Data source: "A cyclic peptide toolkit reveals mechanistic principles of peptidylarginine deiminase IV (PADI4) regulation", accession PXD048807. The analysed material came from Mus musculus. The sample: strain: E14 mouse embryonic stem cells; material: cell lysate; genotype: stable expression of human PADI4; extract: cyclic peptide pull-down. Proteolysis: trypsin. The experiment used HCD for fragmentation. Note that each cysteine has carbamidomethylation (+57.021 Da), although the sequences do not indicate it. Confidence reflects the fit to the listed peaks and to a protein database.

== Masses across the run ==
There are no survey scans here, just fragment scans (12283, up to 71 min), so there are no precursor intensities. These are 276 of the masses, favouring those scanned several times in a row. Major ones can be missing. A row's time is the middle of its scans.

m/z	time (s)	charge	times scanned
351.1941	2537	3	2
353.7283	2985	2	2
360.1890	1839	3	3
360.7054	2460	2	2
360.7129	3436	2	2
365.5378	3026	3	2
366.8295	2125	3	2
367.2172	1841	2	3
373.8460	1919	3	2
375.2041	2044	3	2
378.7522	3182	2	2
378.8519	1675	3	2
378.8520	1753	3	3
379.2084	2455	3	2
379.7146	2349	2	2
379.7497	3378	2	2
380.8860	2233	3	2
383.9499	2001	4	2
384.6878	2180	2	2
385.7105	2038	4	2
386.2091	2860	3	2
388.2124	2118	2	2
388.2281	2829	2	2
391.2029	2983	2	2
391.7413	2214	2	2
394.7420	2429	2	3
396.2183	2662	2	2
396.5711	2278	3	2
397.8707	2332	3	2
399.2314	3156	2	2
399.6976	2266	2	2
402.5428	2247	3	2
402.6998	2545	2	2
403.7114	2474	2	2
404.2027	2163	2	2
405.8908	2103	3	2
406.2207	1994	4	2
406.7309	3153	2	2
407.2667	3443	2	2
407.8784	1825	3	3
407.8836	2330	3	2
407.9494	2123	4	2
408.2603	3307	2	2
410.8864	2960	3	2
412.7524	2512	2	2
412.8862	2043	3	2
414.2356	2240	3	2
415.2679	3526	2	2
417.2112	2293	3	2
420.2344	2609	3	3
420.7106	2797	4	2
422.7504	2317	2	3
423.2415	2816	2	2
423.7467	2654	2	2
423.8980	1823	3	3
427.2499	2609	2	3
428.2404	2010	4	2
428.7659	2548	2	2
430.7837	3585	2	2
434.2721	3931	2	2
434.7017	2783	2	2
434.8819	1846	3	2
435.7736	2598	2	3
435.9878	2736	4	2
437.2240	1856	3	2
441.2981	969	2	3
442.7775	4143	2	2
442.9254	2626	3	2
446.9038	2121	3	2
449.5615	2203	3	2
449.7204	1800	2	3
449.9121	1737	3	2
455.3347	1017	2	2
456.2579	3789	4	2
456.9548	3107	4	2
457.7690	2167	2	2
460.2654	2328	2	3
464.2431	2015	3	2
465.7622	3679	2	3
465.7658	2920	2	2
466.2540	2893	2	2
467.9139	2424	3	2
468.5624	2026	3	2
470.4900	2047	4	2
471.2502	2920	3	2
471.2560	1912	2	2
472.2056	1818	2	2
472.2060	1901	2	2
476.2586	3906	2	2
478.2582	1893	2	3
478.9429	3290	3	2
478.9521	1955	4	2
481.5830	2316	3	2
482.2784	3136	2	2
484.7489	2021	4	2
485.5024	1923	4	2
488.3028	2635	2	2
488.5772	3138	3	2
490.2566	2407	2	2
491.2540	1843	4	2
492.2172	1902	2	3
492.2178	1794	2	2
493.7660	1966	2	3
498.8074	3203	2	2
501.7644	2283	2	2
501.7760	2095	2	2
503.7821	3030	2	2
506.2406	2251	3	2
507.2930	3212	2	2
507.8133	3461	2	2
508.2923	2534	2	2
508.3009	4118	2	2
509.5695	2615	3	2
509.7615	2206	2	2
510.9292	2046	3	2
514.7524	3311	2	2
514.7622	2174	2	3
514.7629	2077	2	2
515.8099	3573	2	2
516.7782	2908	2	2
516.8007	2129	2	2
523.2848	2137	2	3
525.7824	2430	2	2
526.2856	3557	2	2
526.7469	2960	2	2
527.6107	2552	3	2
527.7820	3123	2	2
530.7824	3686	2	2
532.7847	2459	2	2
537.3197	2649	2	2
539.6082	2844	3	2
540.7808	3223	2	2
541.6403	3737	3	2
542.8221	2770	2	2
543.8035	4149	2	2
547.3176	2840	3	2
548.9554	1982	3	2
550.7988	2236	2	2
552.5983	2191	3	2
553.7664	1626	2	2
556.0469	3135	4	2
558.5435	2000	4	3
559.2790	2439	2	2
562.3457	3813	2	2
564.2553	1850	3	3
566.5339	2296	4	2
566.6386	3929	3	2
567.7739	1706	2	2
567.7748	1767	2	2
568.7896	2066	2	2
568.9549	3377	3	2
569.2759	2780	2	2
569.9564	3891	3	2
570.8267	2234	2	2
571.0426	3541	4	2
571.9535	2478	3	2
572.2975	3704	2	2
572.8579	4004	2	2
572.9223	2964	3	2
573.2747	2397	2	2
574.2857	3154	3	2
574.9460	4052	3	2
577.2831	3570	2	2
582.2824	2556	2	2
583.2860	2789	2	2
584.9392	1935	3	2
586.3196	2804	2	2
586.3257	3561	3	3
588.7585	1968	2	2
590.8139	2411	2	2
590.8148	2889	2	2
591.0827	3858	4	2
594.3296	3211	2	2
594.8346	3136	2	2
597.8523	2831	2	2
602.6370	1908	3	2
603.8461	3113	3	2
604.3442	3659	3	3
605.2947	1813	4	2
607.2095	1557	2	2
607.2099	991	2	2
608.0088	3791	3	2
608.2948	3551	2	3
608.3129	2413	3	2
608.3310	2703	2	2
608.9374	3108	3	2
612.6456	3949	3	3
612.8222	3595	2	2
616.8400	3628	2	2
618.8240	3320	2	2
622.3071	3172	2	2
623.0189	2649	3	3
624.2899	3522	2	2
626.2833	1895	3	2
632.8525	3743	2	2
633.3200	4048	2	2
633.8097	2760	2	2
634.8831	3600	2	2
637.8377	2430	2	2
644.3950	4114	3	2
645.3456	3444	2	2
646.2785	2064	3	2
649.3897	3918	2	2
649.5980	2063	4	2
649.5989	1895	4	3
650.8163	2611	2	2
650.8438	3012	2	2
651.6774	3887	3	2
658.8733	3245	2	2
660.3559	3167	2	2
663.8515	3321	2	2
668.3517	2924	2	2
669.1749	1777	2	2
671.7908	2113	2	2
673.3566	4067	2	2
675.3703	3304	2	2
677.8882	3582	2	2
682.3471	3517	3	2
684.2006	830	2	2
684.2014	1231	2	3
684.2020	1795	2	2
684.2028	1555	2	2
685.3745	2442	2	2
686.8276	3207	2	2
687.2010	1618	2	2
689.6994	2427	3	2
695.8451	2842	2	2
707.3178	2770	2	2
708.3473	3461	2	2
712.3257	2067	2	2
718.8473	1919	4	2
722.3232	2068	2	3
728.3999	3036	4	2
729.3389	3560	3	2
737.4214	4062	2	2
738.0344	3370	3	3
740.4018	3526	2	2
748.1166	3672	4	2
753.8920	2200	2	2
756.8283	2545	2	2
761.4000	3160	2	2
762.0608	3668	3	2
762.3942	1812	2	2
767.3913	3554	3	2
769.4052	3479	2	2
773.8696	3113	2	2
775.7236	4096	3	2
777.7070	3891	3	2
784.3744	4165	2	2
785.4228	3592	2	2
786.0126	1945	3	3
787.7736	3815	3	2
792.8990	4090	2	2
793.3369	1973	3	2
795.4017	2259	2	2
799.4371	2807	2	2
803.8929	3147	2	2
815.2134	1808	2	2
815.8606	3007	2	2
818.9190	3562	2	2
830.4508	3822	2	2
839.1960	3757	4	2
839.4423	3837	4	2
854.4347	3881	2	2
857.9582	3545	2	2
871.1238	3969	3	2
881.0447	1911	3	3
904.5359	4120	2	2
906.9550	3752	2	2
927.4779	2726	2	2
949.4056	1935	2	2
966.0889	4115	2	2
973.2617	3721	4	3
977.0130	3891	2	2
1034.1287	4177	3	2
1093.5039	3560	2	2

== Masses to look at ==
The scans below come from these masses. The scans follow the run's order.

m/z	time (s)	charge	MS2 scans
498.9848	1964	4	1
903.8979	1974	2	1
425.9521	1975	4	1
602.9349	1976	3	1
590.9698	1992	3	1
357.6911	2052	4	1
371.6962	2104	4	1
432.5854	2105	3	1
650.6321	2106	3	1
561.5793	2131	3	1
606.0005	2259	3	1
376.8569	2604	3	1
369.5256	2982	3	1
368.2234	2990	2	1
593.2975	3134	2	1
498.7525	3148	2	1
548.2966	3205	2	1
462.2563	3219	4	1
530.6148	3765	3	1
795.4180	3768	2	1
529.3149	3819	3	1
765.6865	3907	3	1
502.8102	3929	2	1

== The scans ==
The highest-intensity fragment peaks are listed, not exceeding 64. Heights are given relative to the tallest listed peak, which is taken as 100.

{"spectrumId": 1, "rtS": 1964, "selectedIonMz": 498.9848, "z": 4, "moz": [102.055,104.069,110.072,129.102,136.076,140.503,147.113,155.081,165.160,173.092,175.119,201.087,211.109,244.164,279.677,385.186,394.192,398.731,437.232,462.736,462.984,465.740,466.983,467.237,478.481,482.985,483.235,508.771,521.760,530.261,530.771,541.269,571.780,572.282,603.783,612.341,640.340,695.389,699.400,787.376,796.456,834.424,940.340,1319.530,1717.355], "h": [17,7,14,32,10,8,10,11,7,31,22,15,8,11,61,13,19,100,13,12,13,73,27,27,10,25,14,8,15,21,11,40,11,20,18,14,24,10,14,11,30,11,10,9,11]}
Rank 1: TGRPEVM[+15.9949]M[+15.9949]EGAEDGLGRR (0.90)
Ions assigned:
- 102.055: Imm-E
- 175.119: y1
- 279.677: y5(2+)
- 385.186: b7-H2O(2+)
- 394.192: b7(2+)
- 437.232: y8(2+)
- 465.740: y9(2+)
- 482.985: p-CH4SO(4+)
- 483.235: p-CH4SO(4+) 13C
- 530.261: y10(2+)
- 541.269: b5
- 571.780: y11-CH4SO(2+)
- 603.783: y11(2+)
- 612.341: a6
- 640.340: b6
- 787.376: b7

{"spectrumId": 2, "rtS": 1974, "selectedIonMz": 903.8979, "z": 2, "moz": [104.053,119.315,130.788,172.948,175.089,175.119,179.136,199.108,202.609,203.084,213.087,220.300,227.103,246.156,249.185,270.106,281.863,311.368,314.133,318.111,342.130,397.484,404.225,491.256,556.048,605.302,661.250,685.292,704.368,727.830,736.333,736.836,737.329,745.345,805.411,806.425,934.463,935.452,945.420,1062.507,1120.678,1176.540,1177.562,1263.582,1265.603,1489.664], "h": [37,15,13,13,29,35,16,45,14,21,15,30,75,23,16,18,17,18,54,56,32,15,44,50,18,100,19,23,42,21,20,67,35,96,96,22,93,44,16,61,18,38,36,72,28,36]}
Rank 1: MADPESNQETVNSSAAR (0.99)
Ions assigned:
- 104.053: Imm-M
- 175.089: a2
- 175.119: y1
- 199.108: PE-CO internal
- 203.084: b2
- 213.087: DP internal
- 227.103: PE internal
- 246.156: y2
- 314.133: PES internal
- 318.111: b3
- 342.130: DPE internal
- 404.225: y4
- 491.256: y5
- 605.302: y6
- 704.368: y7
- 736.333: y14-H2O(2+)
- 736.836: y14-NH3(2+)
- 745.345: y14(2+)
- 805.411: y8
- 934.463: y9
- 1062.507: y10
- 1176.540: y11
- 1263.582: y12
- 1489.664: y14

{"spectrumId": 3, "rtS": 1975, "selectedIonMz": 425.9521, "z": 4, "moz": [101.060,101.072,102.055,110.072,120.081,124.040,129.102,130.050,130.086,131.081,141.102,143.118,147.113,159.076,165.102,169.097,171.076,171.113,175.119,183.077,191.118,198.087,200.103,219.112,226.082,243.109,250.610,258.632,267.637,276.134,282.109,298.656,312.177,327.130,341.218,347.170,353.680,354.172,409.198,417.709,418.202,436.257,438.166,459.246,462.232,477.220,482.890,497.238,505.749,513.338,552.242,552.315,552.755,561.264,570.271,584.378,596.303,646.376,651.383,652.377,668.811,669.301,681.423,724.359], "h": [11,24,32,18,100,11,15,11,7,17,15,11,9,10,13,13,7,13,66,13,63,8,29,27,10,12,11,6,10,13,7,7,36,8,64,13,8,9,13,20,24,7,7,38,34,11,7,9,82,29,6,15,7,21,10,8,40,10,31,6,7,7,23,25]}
Rank 1: AFQNTESAQQHFHR (0.99)
Ions assigned:
- 101.072: Imm-Q
- 102.055: Imm-E
- 110.072: Imm-H
- 120.081: Imm-F
- 131.081: SA-CO internal
- 159.076: SA internal
- 175.119: y1
- 191.118: a2
- 200.103: AQ internal
- 219.112: b2
- 243.109: QN internal
- 276.134: FQ internal
- 298.656: y4(2+)
- 312.177: y2
- 347.170: b3
- 354.172: y5-NH3(2+)
- 418.202: y6-NH3(2+)
- 459.246: y3
- 462.232: y7(2+)
- 497.238: y8-NH3(2+)
- 505.749: y8(2+)
- 561.264: y9-H2O(2+)
- 570.271: y9(2+)
- 596.303: y4
- 668.811: y11-H2O(2+)
- 669.301: y11-NH3(2+)
- 724.359: y5

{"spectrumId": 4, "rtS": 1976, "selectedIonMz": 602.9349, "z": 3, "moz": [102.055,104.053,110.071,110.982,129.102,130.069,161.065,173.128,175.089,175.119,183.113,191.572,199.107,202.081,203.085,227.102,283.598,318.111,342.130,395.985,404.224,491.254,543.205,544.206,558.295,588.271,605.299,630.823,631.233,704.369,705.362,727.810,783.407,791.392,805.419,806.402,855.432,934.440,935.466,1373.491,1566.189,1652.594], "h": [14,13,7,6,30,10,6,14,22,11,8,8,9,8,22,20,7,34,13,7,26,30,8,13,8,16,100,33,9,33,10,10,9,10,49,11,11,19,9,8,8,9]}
The same neutral mass as scan 2, at another charge and at about the same time. Shared peaks include that scan's b2, b3, y1, y4, y5, y6, y7 and y8.
Rank 1: MADPESNQETVNSSAAR (0.99)
Ions assigned:
- 102.055: Imm-E
- 104.053: Imm-M
- 175.089: a2
- 175.119: y1
- 199.107: PE-CO internal
- 202.081: SN internal
- 203.085: b2
- 227.102: PE internal
- 318.111: b3
- 342.130: DPE internal
- 404.224: y4
- 491.254: y5
- 544.206: b5
- 588.271: y6-NH3
- 605.299: y6
- 631.233: b6
- 704.369: y7
- 805.419: y8

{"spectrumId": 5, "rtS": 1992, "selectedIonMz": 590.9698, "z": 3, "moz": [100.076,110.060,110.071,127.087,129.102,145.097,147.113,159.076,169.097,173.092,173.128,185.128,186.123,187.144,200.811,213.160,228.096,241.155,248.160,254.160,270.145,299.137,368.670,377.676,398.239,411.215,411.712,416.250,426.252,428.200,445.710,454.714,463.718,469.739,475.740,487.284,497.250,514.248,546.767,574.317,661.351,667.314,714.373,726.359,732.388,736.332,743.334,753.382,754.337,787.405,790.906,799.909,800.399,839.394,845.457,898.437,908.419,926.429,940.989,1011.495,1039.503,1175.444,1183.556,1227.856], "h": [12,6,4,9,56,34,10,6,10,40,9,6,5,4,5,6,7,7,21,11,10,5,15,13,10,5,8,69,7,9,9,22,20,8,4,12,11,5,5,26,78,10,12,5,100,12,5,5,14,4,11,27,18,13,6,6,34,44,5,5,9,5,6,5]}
Rank 1: ATPRPDSNSLASSAPATK (0.99)
Ions assigned:
- 129.102: y1-H2O
- 145.097: a2
- 147.113: y1
- 159.076: AS internal
- 169.097: AP internal
- 173.092: b2
- 185.128: LA internal
- 248.160: y2
- 254.160: PR internal
- 270.145: b3
- 398.239: y4-H2O
- 416.250: y4
- 454.714: b9-H2O(2+)
- 463.718: b9(2+)
- 487.284: y5
- 546.767: b11-H2O(2+)
- 574.317: y6
- 661.351: y7
- 667.314: PRPDSN internal
- 714.373: y8-H2O
- 732.388: y8
- 790.906: y16-H2O(2+)
- 799.909: y16(2+)
- 839.394: b8
- 898.437: a9
- 908.419: b9-H2O
- 926.429: b9
- 1039.503: b10

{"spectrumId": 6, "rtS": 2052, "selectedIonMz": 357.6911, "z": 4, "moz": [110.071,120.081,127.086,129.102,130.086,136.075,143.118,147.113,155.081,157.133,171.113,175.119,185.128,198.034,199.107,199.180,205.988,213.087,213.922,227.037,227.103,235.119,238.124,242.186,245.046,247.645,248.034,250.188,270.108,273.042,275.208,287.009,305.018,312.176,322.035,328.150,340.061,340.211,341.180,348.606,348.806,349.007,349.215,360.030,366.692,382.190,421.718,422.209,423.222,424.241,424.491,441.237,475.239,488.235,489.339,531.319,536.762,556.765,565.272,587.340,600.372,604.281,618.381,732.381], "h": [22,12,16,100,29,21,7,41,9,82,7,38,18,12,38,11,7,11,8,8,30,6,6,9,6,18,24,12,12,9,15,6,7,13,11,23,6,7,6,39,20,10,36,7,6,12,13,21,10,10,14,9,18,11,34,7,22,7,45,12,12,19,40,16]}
Rank 1: ALIGPDQKEYHR as its M+1 isotope (0.99)
Ions assigned:
- 110.071: Imm-H
- 136.075: Imm-Y
- 157.133: a2
- 175.119: y1
- 185.128: b2
- 238.124: y3(2+)
- 270.108: GPD internal
- 312.176: y2
- 366.692: y5(2+)
- 421.718: y6-H2O(2+)
- 422.209: y6-NH3(2+)
- 475.239: y3
- 488.235: y7(2+)
- 536.762: y8(2+)
- 565.272: y9(2+)
- 604.281: y4
- 732.381: y5

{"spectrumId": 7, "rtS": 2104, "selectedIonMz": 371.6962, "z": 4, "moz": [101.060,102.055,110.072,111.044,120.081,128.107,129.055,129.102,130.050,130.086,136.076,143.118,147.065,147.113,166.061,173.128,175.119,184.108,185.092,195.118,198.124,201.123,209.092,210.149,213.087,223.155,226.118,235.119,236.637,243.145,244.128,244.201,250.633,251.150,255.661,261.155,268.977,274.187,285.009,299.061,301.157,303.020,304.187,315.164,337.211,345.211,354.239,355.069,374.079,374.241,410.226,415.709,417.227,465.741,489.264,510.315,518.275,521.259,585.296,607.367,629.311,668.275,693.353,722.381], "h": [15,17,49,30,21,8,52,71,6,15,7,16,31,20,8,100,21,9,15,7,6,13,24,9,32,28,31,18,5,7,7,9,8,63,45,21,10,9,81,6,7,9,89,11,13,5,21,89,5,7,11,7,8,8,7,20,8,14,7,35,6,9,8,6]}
Rank 1: SLNKPNHGFDINK (0.99)
Ions assigned:
- 110.072: Imm-H
- 120.081: Imm-F
- 129.102: y1-H2O
- 130.086: y1-NH3
- 147.113: y1
- 173.128: a2
- 201.123: b2
- 243.145: y2-H2O
- 244.128: y2-NH3
- 261.155: y2
- 315.164: b3
- 374.241: y3
- 415.709: y7(2+)
- 489.264: y4
- 521.259: y9(2+)
- 585.296: y10(2+)
- 668.275: PNHGFD internal
- 693.353: y6

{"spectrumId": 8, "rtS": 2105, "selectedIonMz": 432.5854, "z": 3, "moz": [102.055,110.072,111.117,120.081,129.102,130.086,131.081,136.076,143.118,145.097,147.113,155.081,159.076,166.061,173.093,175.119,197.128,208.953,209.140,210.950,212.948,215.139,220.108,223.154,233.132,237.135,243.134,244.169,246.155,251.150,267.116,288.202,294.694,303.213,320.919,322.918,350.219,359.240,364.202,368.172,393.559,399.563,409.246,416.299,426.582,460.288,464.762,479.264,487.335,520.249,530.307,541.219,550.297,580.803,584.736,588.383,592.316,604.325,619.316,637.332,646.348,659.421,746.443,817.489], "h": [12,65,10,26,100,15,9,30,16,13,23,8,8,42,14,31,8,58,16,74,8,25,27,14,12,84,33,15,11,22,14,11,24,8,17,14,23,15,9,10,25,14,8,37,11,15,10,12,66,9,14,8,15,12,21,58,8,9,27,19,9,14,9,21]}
Rank 1: VHLEASATALRK (0.99)
Ions assigned:
- 102.055: Imm-E
- 110.072: Imm-H
- 129.102: y1-H2O
- 130.086: y1-NH3
- 131.081: AS-CO internal
- 145.097: AT-CO internal
- 147.113: y1
- 155.081: AT-H2O internal
- 159.076: AS internal
- 173.093: AT internal
- 209.140: a2
- 215.139: LE-CO internal
- 223.154: HL-CO internal
- 237.135: b2
- 243.134: LE internal
- 244.169: y4(2+)
- 251.150: HL internal
- 294.694: y5(2+)
- 303.213: y2
- 350.219: b3
- 399.563: y11(3+)
- 409.246: y8(2+)
- 416.299: y3
- 426.582: p-H2O(3+)
- 464.762: y9-H2O(2+)
- 479.264: b4
- 487.335: y4
- 530.307: y10(2+)
- 550.297: b5
- 588.383: y5
- 619.316: b6-H2O
- 637.332: b6
- 659.421: y6
- 746.443: y7
- 817.489: y8

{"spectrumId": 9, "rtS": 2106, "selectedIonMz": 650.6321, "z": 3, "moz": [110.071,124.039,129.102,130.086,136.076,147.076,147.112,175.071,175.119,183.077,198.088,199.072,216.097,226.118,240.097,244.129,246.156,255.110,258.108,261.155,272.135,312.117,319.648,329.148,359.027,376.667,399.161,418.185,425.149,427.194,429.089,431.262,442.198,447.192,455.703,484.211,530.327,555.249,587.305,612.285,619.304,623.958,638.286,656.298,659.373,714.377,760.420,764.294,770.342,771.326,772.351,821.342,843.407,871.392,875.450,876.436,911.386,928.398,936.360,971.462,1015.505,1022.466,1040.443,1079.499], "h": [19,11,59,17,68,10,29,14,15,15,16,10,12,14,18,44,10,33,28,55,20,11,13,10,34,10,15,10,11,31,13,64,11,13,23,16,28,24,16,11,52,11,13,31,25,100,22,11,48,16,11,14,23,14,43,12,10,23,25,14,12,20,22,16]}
Rank 1: DRPDATNTGM[+15.9949]DTEVGLNK (0.99)
Ions assigned:
- 129.102: y1-H2O
- 130.086: y1-NH3
- 147.112: y1
- 198.088: TN-H2O internal
- 216.097: TN internal
- 244.129: y2-NH3
- 255.110: b2-NH3
- 261.155: y2
- 272.135: b2
- 319.648: b6-H2O(2+)
- 376.667: b7-H2O(2+)
- 427.194: b8-H2O(2+)
- 431.262: y4
- 455.703: b9-H2O(2+)
- 484.211: b4
- 530.327: y5
- 555.249: b5
- 638.286: b6-H2O
- 656.298: b6
- 659.373: y6
- 760.420: y7
- 770.342: b7
- 871.392: b8
- 875.450: y8
- 911.386: b9-NH3
- 928.398: b9
- 1015.505: y10-CH4SO
- 1022.466: y9
- 1079.499: y10

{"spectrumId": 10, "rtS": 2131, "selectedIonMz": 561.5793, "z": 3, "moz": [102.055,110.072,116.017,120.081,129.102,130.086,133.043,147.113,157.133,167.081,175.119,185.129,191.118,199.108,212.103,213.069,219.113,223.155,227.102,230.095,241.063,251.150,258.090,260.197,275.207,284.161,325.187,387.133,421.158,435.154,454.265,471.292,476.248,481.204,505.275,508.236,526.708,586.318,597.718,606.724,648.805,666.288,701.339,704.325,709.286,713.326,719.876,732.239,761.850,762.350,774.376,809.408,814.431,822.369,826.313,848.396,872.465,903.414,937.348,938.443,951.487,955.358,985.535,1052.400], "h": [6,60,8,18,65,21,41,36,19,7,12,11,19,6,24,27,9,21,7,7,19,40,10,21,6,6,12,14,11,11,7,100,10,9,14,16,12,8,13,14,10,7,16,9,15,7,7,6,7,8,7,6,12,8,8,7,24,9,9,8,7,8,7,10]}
Rank 1: CPECGQHLDDPNLK (0.99)
Ions assigned:
- 102.055: Imm-E
- 110.072: Imm-H
- 129.102: y1-H2O
- 130.086: y1-NH3
- 133.043: a1
- 147.113: y1
- 199.108: PE-CO internal
- 212.103: PN internal
- 223.155: HL-CO internal
- 227.102: PE internal
- 230.095: a2
- 251.150: HL internal
- 258.090: b2
- 260.197: y2
- 325.187: PNL internal
- 387.133: b3
- 435.154: b7(2+)
- 454.265: y4-NH3
- 471.292: y4
- 476.248: y8(2+)
- 481.204: HLDD internal
- 508.236: y13(3+)
- 586.318: y5
- 597.718: b10-H2O(2+)
- 606.724: b10(2+)
- 648.805: y11(2+)
- 701.339: y6
- 704.325: y12-H2O(2+)
- 713.326: y12(2+)
- 732.239: b6
- 761.850: y13(2+)
- 762.350: y13(2+) 13C
- 814.431: y7
- 951.487: y8

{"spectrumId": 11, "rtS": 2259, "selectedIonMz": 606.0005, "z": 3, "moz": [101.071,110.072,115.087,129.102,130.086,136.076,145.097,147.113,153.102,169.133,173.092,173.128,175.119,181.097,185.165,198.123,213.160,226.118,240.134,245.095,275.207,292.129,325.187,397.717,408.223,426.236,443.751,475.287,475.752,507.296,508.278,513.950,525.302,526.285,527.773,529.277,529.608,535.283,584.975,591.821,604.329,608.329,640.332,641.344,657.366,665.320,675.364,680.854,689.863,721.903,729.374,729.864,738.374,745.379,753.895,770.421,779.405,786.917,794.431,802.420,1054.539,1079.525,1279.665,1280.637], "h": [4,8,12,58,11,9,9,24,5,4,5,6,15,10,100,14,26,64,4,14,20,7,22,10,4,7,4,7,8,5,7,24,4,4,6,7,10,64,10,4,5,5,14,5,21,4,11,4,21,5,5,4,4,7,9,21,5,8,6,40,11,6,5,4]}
Rank 1: VIPQVTVEM[+15.9949]KAEAEKK (0.99)
Ions assigned:
- 101.071: Imm-Q
- 129.102: y1-H2O
- 130.086: y1-NH3
- 147.113: y1
- 185.165: a2
- 213.160: b2
- 275.207: y2
- 325.187: PQV internal
- 426.236: PQVT internal
- 443.751: y8-CH4SO(2+)
- 475.287: y4
- 475.752: y8(2+)
- 525.302: PQVTV internal
- 535.283: y14(3+)
- 604.329: y5
- 608.329: y11-CH4SO(2+)
- 640.332: y11(2+)
- 675.364: y6
- 680.854: y12-H2O(2+)
- 689.863: y12(2+)
- 745.379: y13-NH3(2+)
- 753.895: y13(2+)
- 770.421: y14-CH4SO(2+)
- 802.420: y14(2+)
- 1279.665: y11

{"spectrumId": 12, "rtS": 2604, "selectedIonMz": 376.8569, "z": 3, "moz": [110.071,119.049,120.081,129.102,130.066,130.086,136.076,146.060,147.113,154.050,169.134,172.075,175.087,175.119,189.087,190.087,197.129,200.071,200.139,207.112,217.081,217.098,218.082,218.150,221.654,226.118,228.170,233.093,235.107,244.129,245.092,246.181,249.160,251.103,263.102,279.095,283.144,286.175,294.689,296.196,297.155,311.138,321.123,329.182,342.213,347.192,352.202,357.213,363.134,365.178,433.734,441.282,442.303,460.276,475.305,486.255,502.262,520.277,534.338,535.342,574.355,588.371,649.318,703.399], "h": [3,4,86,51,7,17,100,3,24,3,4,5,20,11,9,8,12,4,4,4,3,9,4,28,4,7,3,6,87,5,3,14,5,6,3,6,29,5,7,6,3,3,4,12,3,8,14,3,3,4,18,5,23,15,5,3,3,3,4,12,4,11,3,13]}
Rank 1: DFYDKIEAK (0.99)
Ions assigned:
- 120.081: Imm-F
- 129.102: y1-H2O
- 130.086: y1-NH3
- 136.076: Imm-Y
- 147.113: y1
- 200.139: y2-H2O
- 218.150: y2
- 235.107: a2
- 244.129: DK internal
- 245.092: b2-H2O
- 251.103: YD-CO internal
- 263.102: b2
- 279.095: YD internal
- 283.144: FY-CO internal
- 286.175: y5-NH3(2+)
- 294.689: y5(2+)
- 311.138: FY internal
- 329.182: y3-H2O
- 347.192: y3
- 352.202: y6(2+)
- 357.213: DKI internal
- 433.734: y7(2+)
- 460.276: y4
- 486.255: DKIE internal
- 520.277: YDKI internal
- 588.371: y5
- 703.399: y6

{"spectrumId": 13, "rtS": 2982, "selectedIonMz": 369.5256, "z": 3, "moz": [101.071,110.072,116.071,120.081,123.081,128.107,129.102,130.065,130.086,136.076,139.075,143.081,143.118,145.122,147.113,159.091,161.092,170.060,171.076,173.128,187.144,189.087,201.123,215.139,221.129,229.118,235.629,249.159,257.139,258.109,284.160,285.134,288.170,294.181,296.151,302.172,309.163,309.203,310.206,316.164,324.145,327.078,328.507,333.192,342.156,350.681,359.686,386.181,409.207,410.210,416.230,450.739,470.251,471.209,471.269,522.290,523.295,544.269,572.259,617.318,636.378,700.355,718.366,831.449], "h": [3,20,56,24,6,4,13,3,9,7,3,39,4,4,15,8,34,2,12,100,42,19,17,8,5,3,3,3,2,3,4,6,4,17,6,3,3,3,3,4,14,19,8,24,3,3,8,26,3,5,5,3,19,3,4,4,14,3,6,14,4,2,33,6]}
Rank 1: STSLTFHWK (0.99)
Ions assigned:
- 110.072: Imm-H
- 120.081: Imm-F
- 129.102: y1-H2O
- 130.086: y1-NH3
- 147.113: y1
- 159.091: Imm-W
- 161.092: a2
- 171.076: b2-H2O
- 189.087: b2
- 235.629: y3(2+)
- 258.109: b3-H2O
- 284.160: TSL-H2O internal
- 302.172: TSL internal
- 309.163: y4(2+)
- 316.164: y2-NH3
- 333.192: y2
- 350.681: y5-H2O(2+)
- 359.686: y5(2+)
- 386.181: TFH internal
- 416.230: y6(2+)
- 450.739: y7-H2O(2+)
- 470.251: y3
- 572.259: TFHW internal
- 617.318: y4
- 700.355: y5-H2O
- 718.366: y5
- 831.449: y6

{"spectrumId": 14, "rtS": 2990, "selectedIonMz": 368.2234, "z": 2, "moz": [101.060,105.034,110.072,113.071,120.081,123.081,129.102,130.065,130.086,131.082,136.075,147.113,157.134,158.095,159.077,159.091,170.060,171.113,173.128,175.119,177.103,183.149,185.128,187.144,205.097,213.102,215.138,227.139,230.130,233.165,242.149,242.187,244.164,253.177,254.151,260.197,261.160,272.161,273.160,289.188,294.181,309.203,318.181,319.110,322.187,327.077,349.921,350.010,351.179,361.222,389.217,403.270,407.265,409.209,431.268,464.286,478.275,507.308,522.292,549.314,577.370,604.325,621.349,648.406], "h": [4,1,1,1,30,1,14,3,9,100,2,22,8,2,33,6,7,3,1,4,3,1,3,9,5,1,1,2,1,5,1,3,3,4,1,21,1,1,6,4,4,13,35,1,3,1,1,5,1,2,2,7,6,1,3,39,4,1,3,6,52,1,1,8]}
Rank 1: SALGFIK (0.99)
Ions assigned:
- 120.081: Imm-F
- 129.102: y1-H2O
- 130.086: y1-NH3
- 131.082: a2
- 147.113: y1
- 157.134: AL-CO internal
- 159.077: b2
- 171.113: LG internal
- 177.103: GF-CO internal
- 185.128: AL internal
- 205.097: GF internal
- 233.165: FI-CO internal
- 242.149: ALG internal
- 242.187: y2-H2O
- 244.164: a3
- 254.151: b3-H2O
- 260.197: y2
- 261.160: FI internal
- 272.161: b3
- 289.188: y5(2+)
- 318.181: LGF internal
- 389.217: ALGF internal
- 407.265: y3
- 431.268: LGFI internal
- 464.286: y4
- 577.370: y5
- 648.406: y6

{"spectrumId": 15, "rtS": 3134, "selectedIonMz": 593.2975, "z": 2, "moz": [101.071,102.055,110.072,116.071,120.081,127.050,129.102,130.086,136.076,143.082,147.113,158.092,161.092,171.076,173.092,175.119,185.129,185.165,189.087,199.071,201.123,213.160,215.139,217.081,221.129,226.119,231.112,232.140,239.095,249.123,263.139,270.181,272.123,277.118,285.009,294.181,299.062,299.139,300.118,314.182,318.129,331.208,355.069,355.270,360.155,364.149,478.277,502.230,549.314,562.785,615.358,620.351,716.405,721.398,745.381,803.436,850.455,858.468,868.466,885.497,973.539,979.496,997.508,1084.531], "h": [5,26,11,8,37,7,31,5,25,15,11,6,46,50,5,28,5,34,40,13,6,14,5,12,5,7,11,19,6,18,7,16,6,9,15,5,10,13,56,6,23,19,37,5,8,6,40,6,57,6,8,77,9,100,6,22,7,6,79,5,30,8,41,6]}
Rank 1: TSEFTAAFVGR (0.99)
Ions assigned:
- 102.055: Imm-E
- 120.081: Imm-F
- 143.082: AA internal
- 158.092: y1-NH3
- 161.092: a2
- 171.076: b2-H2O
- 173.092: TA internal
- 175.119: y1
- 189.087: b2
- 199.071: SE-H2O internal
- 217.081: SE internal
- 221.129: FT-CO internal
- 231.112: FT-H2O internal
- 232.140: y2
- 249.123: FT internal
- 277.118: EF internal
- 300.118: b3-H2O
- 314.182: y3-NH3
- 318.129: b3
- 331.208: y3
- 364.149: SEF internal
- 478.277: y4
- 549.314: y5
- 620.351: y6
- 721.398: y7
- 850.455: y8-H2O
- 868.466: y8
- 979.496: y9-H2O
- 997.508: y9
- 1084.531: y10

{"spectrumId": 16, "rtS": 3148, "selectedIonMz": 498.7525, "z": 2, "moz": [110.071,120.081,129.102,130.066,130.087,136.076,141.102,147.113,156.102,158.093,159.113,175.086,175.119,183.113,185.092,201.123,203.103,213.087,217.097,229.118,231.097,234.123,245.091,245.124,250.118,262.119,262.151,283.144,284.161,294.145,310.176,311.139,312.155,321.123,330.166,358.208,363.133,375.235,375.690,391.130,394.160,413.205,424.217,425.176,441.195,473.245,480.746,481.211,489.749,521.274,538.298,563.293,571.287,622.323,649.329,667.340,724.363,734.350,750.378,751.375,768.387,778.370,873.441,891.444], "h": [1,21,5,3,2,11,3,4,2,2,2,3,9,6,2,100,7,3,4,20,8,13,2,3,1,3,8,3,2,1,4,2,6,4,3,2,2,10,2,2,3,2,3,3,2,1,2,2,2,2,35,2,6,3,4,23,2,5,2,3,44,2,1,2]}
Rank 1: DLTEYLSR (0.99)
Ions assigned:
- 136.076: Imm-Y
- 158.093: y1-NH3
- 175.119: y1
- 201.123: a2
- 203.103: TE-CO internal
- 213.087: TE-H2O internal
- 229.118: b2
- 231.097: TE internal
- 245.124: y2-NH3
- 262.151: y2
- 312.155: b3-H2O
- 330.166: b3
- 358.208: y3-NH3
- 375.235: y3
- 375.690: y6-H2O(2+)
- 394.160: TEY internal
- 441.195: b4-H2O
- 489.749: p-H2O(2+)
- 521.274: y4-NH3
- 538.298: y4
- 649.329: y5-H2O
- 667.340: y5
- 750.378: y6-H2O
- 768.387: y6

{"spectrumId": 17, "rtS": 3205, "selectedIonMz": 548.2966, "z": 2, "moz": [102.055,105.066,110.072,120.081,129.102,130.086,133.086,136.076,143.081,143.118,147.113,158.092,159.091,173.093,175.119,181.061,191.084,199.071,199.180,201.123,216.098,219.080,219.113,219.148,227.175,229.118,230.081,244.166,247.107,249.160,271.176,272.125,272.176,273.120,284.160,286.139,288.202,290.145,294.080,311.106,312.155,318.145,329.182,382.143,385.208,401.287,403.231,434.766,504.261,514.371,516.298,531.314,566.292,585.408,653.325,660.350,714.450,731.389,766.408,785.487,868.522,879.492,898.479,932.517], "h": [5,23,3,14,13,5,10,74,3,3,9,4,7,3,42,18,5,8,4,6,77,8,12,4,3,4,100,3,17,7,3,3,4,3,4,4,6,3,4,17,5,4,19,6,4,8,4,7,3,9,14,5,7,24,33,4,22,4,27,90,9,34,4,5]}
Rank 1: YM[+15.9949]AEALLLR (0.99)
Ions assigned:
- 102.055: Imm-E
- 136.076: Imm-Y
- 158.092: y1-NH3
- 175.119: y1
- 247.107: b2-CH4SO
- 271.176: y2-NH3
- 272.125: AEA internal
- 288.202: y2
- 311.106: b2
- 318.145: b3-CH4SO
- 382.143: b3
- 385.208: AEAL internal
- 401.287: y3
- 514.371: y4
- 516.298: p-CH4SO(2+)
- 585.408: y5
- 714.450: y6
- 785.487: y7
- 868.522: y8-CH4SO
- 932.517: y8

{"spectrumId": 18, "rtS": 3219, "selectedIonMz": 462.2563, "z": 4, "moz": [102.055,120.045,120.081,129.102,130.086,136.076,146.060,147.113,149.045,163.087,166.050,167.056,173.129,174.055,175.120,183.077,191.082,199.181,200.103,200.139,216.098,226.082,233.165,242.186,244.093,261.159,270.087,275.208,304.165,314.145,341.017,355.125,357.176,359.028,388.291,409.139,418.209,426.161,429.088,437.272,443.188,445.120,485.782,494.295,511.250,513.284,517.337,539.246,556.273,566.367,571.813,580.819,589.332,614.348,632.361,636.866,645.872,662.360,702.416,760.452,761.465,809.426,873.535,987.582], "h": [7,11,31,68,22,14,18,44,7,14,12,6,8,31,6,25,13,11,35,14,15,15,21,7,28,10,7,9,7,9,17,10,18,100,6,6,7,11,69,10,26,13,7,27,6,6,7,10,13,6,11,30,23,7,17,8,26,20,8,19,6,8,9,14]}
Rank 1: AQNELIW[+3.9949]NIKDELKK (0.90)
Ions assigned:
- 102.055: Imm-E
- 129.102: y1-H2O
- 130.086: y1-NH3
- 147.113: y1
- 183.077: b2-NH3
- 200.103: b2
- 275.208: y2
- 314.145: b3
- 357.176: NEL internal
- 388.291: y3
- 418.209: IW[+3.9949]N internal
- 426.161: b4-NH3
- 437.272: y7(2+)
- 443.188: b4
- 485.782: y8-NH3(2+)
- 494.295: y8(2+)
- 517.337: y4
- 539.246: b5-NH3
- 556.273: b5
- 580.819: y9-NH3(2+)
- 589.332: y9(2+)
- 614.348: y5-H2O
- 632.361: y5
- 636.866: y10-H2O(2+)
- 645.872: y10(2+)
- 702.416: y11(2+)
- 760.452: y6
- 873.535: y7
- 987.582: y8

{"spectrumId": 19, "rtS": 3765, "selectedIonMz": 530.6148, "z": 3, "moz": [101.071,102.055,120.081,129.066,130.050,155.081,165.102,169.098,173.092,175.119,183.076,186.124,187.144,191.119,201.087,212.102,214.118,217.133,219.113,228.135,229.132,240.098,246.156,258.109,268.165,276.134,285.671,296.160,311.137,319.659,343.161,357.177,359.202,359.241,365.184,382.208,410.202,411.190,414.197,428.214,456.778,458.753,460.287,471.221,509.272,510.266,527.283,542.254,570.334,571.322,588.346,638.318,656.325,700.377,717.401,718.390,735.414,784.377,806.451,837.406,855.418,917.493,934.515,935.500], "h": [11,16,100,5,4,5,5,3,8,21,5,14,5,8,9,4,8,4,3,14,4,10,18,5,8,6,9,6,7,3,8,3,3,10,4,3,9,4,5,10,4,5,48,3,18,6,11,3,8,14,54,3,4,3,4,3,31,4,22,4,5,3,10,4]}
Rank 1: EAINVEQAFQTIAR (0.99)
Ions assigned:
- 101.071: Imm-Q
- 102.055: a1
- 120.081: Imm-F
- 173.092: a2
- 175.119: y1
- 183.076: b2-H2O
- 186.124: NV-CO internal
- 191.119: AF-CO internal
- 201.087: b2
- 214.118: NV internal
- 219.113: AF internal
- 228.135: IN internal
- 229.132: y2-NH3
- 240.098: EQ-H2O internal
- 246.156: y2
- 258.109: EQ internal
- 276.134: FQ internal
- 285.671: y5-H2O(2+)
- 296.160: b3-H2O
- 343.161: NVE internal
- 357.177: VEQ internal
- 359.202: y6-H2O(2+)
- 359.241: y3
- 410.202: b4-H2O
- 411.190: b4-NH3
- 428.214: b4
- 458.753: y8-H2O(2+)
- 460.287: y4
- 471.221: NVEQ internal
- 509.272: b5-H2O
- 527.283: b5
- 570.334: y5-H2O
- 571.322: y5-NH3
- 588.346: y5
- 638.318: b6-H2O
- 656.325: b6
- 717.401: y6-H2O
- 718.390: y6-NH3
- 735.414: y6
- 784.377: b7
- 806.451: y7
- 837.406: b8-H2O
- 855.418: b8
- 934.515: y8

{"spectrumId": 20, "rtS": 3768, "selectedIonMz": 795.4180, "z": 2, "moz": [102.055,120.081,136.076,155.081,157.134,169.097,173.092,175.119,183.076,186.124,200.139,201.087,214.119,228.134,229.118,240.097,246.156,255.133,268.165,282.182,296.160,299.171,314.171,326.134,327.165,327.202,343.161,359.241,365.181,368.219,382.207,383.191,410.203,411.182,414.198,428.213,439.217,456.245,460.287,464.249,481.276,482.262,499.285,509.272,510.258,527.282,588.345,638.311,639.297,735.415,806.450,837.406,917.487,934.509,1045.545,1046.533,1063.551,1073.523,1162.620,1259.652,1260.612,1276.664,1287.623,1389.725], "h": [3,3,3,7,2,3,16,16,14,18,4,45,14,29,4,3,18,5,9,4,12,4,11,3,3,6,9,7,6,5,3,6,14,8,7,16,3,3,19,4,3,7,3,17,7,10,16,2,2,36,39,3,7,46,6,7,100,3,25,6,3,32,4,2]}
The same neutral mass as scan 19, at another charge and at about the same time. The peaks in common include that scan's y1, y2, y3, y4, y5, y6, y7 and y8.
Rank 1: EAINVEQAFQTIAR (0.99)
Ions assigned:
- 102.055: a1
- 120.081: Imm-F
- 173.092: a2
- 175.119: y1
- 183.076: b2-H2O
- 186.124: NV-CO internal
- 200.139: IN-CO internal
- 201.087: b2
- 214.119: NV internal
- 228.134: IN internal
- 229.118: VE internal
- 246.156: y2
- 296.160: b3-H2O
- 299.171: AIN internal
- 314.171: b3
- 327.202: INV internal
- 343.161: NVE internal
- 359.241: y3
- 410.203: b4-H2O
- 411.182: b4-NH3
- 428.213: b4
- 456.245: INVE internal
- 460.287: y4
- 499.285: a5
- 509.272: b5-H2O
- 510.258: b5-NH3
- 527.282: b5
- 588.345: y5
- 638.311: b6-H2O
- 639.297: b6-NH3
- 735.415: y6
- 806.450: y7
- 837.406: b8-H2O
- 917.487: y8-NH3
- 934.509: y8
- 1045.545: y9-H2O
- 1046.533: y9-NH3
- 1063.551: y9
- 1162.620: y10
- 1276.664: y11

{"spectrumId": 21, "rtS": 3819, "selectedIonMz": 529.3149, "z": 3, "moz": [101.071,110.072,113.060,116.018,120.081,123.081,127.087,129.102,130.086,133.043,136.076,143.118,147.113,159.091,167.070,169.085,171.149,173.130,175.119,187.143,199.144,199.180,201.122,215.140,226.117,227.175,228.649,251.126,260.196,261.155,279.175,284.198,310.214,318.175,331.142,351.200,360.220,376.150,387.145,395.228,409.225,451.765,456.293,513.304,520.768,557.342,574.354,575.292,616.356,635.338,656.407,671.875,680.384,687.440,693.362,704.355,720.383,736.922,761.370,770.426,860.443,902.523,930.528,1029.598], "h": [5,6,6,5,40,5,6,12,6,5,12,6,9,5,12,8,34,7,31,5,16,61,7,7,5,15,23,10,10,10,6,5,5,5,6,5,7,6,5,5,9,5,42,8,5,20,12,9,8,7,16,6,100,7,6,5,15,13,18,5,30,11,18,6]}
Rank 1: LLGATELPIVTPALR plus a sodium ion in place of a proton (+21.982 Da), site not determined (0.90)
Ions assigned:
- 173.130: VT-CO internal
- 175.119: y1
- 199.180: a2
- 201.122: VT internal
- 227.175: b2
- 228.649: y4(2+)
- 279.175: y5(2+)
- 284.198: b3
- 310.214: PIV internal
- 456.293: y4
- 557.342: y5
- 616.356: y11(2+)
- 656.407: y6
- 671.875: y13-NH3(2+)
- 680.384: y13(2+)
- 720.383: b7
- 736.922: y14(2+)
- 930.528: b9
- 1029.598: b10

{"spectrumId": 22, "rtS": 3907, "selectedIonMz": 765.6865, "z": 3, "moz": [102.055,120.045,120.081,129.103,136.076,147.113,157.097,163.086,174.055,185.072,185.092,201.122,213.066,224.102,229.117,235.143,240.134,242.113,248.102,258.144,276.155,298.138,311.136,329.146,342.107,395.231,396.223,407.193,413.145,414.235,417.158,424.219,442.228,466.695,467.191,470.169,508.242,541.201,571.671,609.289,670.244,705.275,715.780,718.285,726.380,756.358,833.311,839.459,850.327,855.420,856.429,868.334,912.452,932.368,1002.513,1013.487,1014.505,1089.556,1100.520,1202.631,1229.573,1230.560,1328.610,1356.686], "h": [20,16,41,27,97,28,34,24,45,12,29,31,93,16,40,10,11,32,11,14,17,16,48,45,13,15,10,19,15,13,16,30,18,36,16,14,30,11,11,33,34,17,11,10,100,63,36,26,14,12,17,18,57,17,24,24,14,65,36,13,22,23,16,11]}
Rank 1: W[+3.9949]GEAGAEYVVESTGVFTTMEK (0.90)
Ions assigned:
- 102.055: Imm-E
- 120.081: Imm-F
- 129.103: y1-H2O
- 136.076: Imm-Y
- 147.113: y1
- 163.086: a1
- 248.102: b2
- 258.144: y2-H2O
- 276.155: y2
- 329.146: EAGA internal
- 407.193: y3
- 508.242: y4
- 609.289: y5
- 705.275: b7
- 756.358: y6
- 850.327: b8-H2O
- 855.420: y7
- 868.334: b8
- 912.452: y8
- 1013.487: y9
- 1100.520: y10
- 1229.573: y11

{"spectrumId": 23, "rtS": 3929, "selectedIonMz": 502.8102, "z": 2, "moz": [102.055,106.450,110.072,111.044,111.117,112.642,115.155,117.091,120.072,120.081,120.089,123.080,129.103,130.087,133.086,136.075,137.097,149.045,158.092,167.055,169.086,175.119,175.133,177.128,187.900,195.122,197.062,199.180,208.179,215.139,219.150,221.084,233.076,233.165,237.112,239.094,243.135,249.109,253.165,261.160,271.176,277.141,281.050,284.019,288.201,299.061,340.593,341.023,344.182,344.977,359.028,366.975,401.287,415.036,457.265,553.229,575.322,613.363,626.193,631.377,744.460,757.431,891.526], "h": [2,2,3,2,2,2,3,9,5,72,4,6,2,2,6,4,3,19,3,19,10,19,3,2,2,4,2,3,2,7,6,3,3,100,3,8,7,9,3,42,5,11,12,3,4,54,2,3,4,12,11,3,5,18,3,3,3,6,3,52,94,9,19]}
Rank 1: LFIETLLR (0.99)
Ions assigned:
- 102.055: Imm-E
- 120.081: Imm-F
- 158.092: y1-NH3
- 175.119: y1
- 215.139: TL internal
- 233.165: a2
- 243.135: IE internal
- 261.160: b2
- 271.176: y2-NH3
- 288.201: y2
- 344.182: IET internal
- 401.287: y3
- 457.265: IETL internal
- 613.363: y5-H2O
- 631.377: y5
- 744.460: y6
- 891.526: y7

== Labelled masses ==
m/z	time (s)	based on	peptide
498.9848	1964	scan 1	TGRPEVM[+15.9949]M[+15.9949]EGAEDGLGRR
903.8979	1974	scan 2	MADPESNQETVNSSAAR
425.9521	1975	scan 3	AFQNTESAQQHFHR
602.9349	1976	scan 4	MADPESNQETVNSSAAR
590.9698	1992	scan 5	ATPRPDSNSLASSAPATK
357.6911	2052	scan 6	ALIGPDQKEYHR as its M+1 isotope
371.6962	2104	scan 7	SLNKPNHGFDINK
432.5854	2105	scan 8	VHLEASATALRK
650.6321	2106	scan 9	DRPDATNTGM[+15.9949]DTEVGLNK
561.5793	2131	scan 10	CPECGQHLDDPNLK
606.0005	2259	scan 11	VIPQVTVEM[+15.9949]KAEAEKK
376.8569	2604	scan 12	DFYDKIEAK
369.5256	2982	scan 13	STSLTFHWK
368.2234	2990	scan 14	SALGFIK
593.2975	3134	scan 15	TSEFTAAFVGR
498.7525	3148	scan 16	DLTEYLSR
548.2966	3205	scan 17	YM[+15.9949]AEALLLR
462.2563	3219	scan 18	AQNELIW[+3.9949]NIKDELKK
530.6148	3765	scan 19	EAINVEQAFQTIAR
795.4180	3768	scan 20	EAINVEQAFQTIAR
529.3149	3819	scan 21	LLGATELPIVTPALR with a sodium ion in place of a proton (+21.982 Da) (unlocalised)
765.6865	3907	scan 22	W[+3.9949]GEAGAEYVVESTGVFTTMEK
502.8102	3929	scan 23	LFIETLLR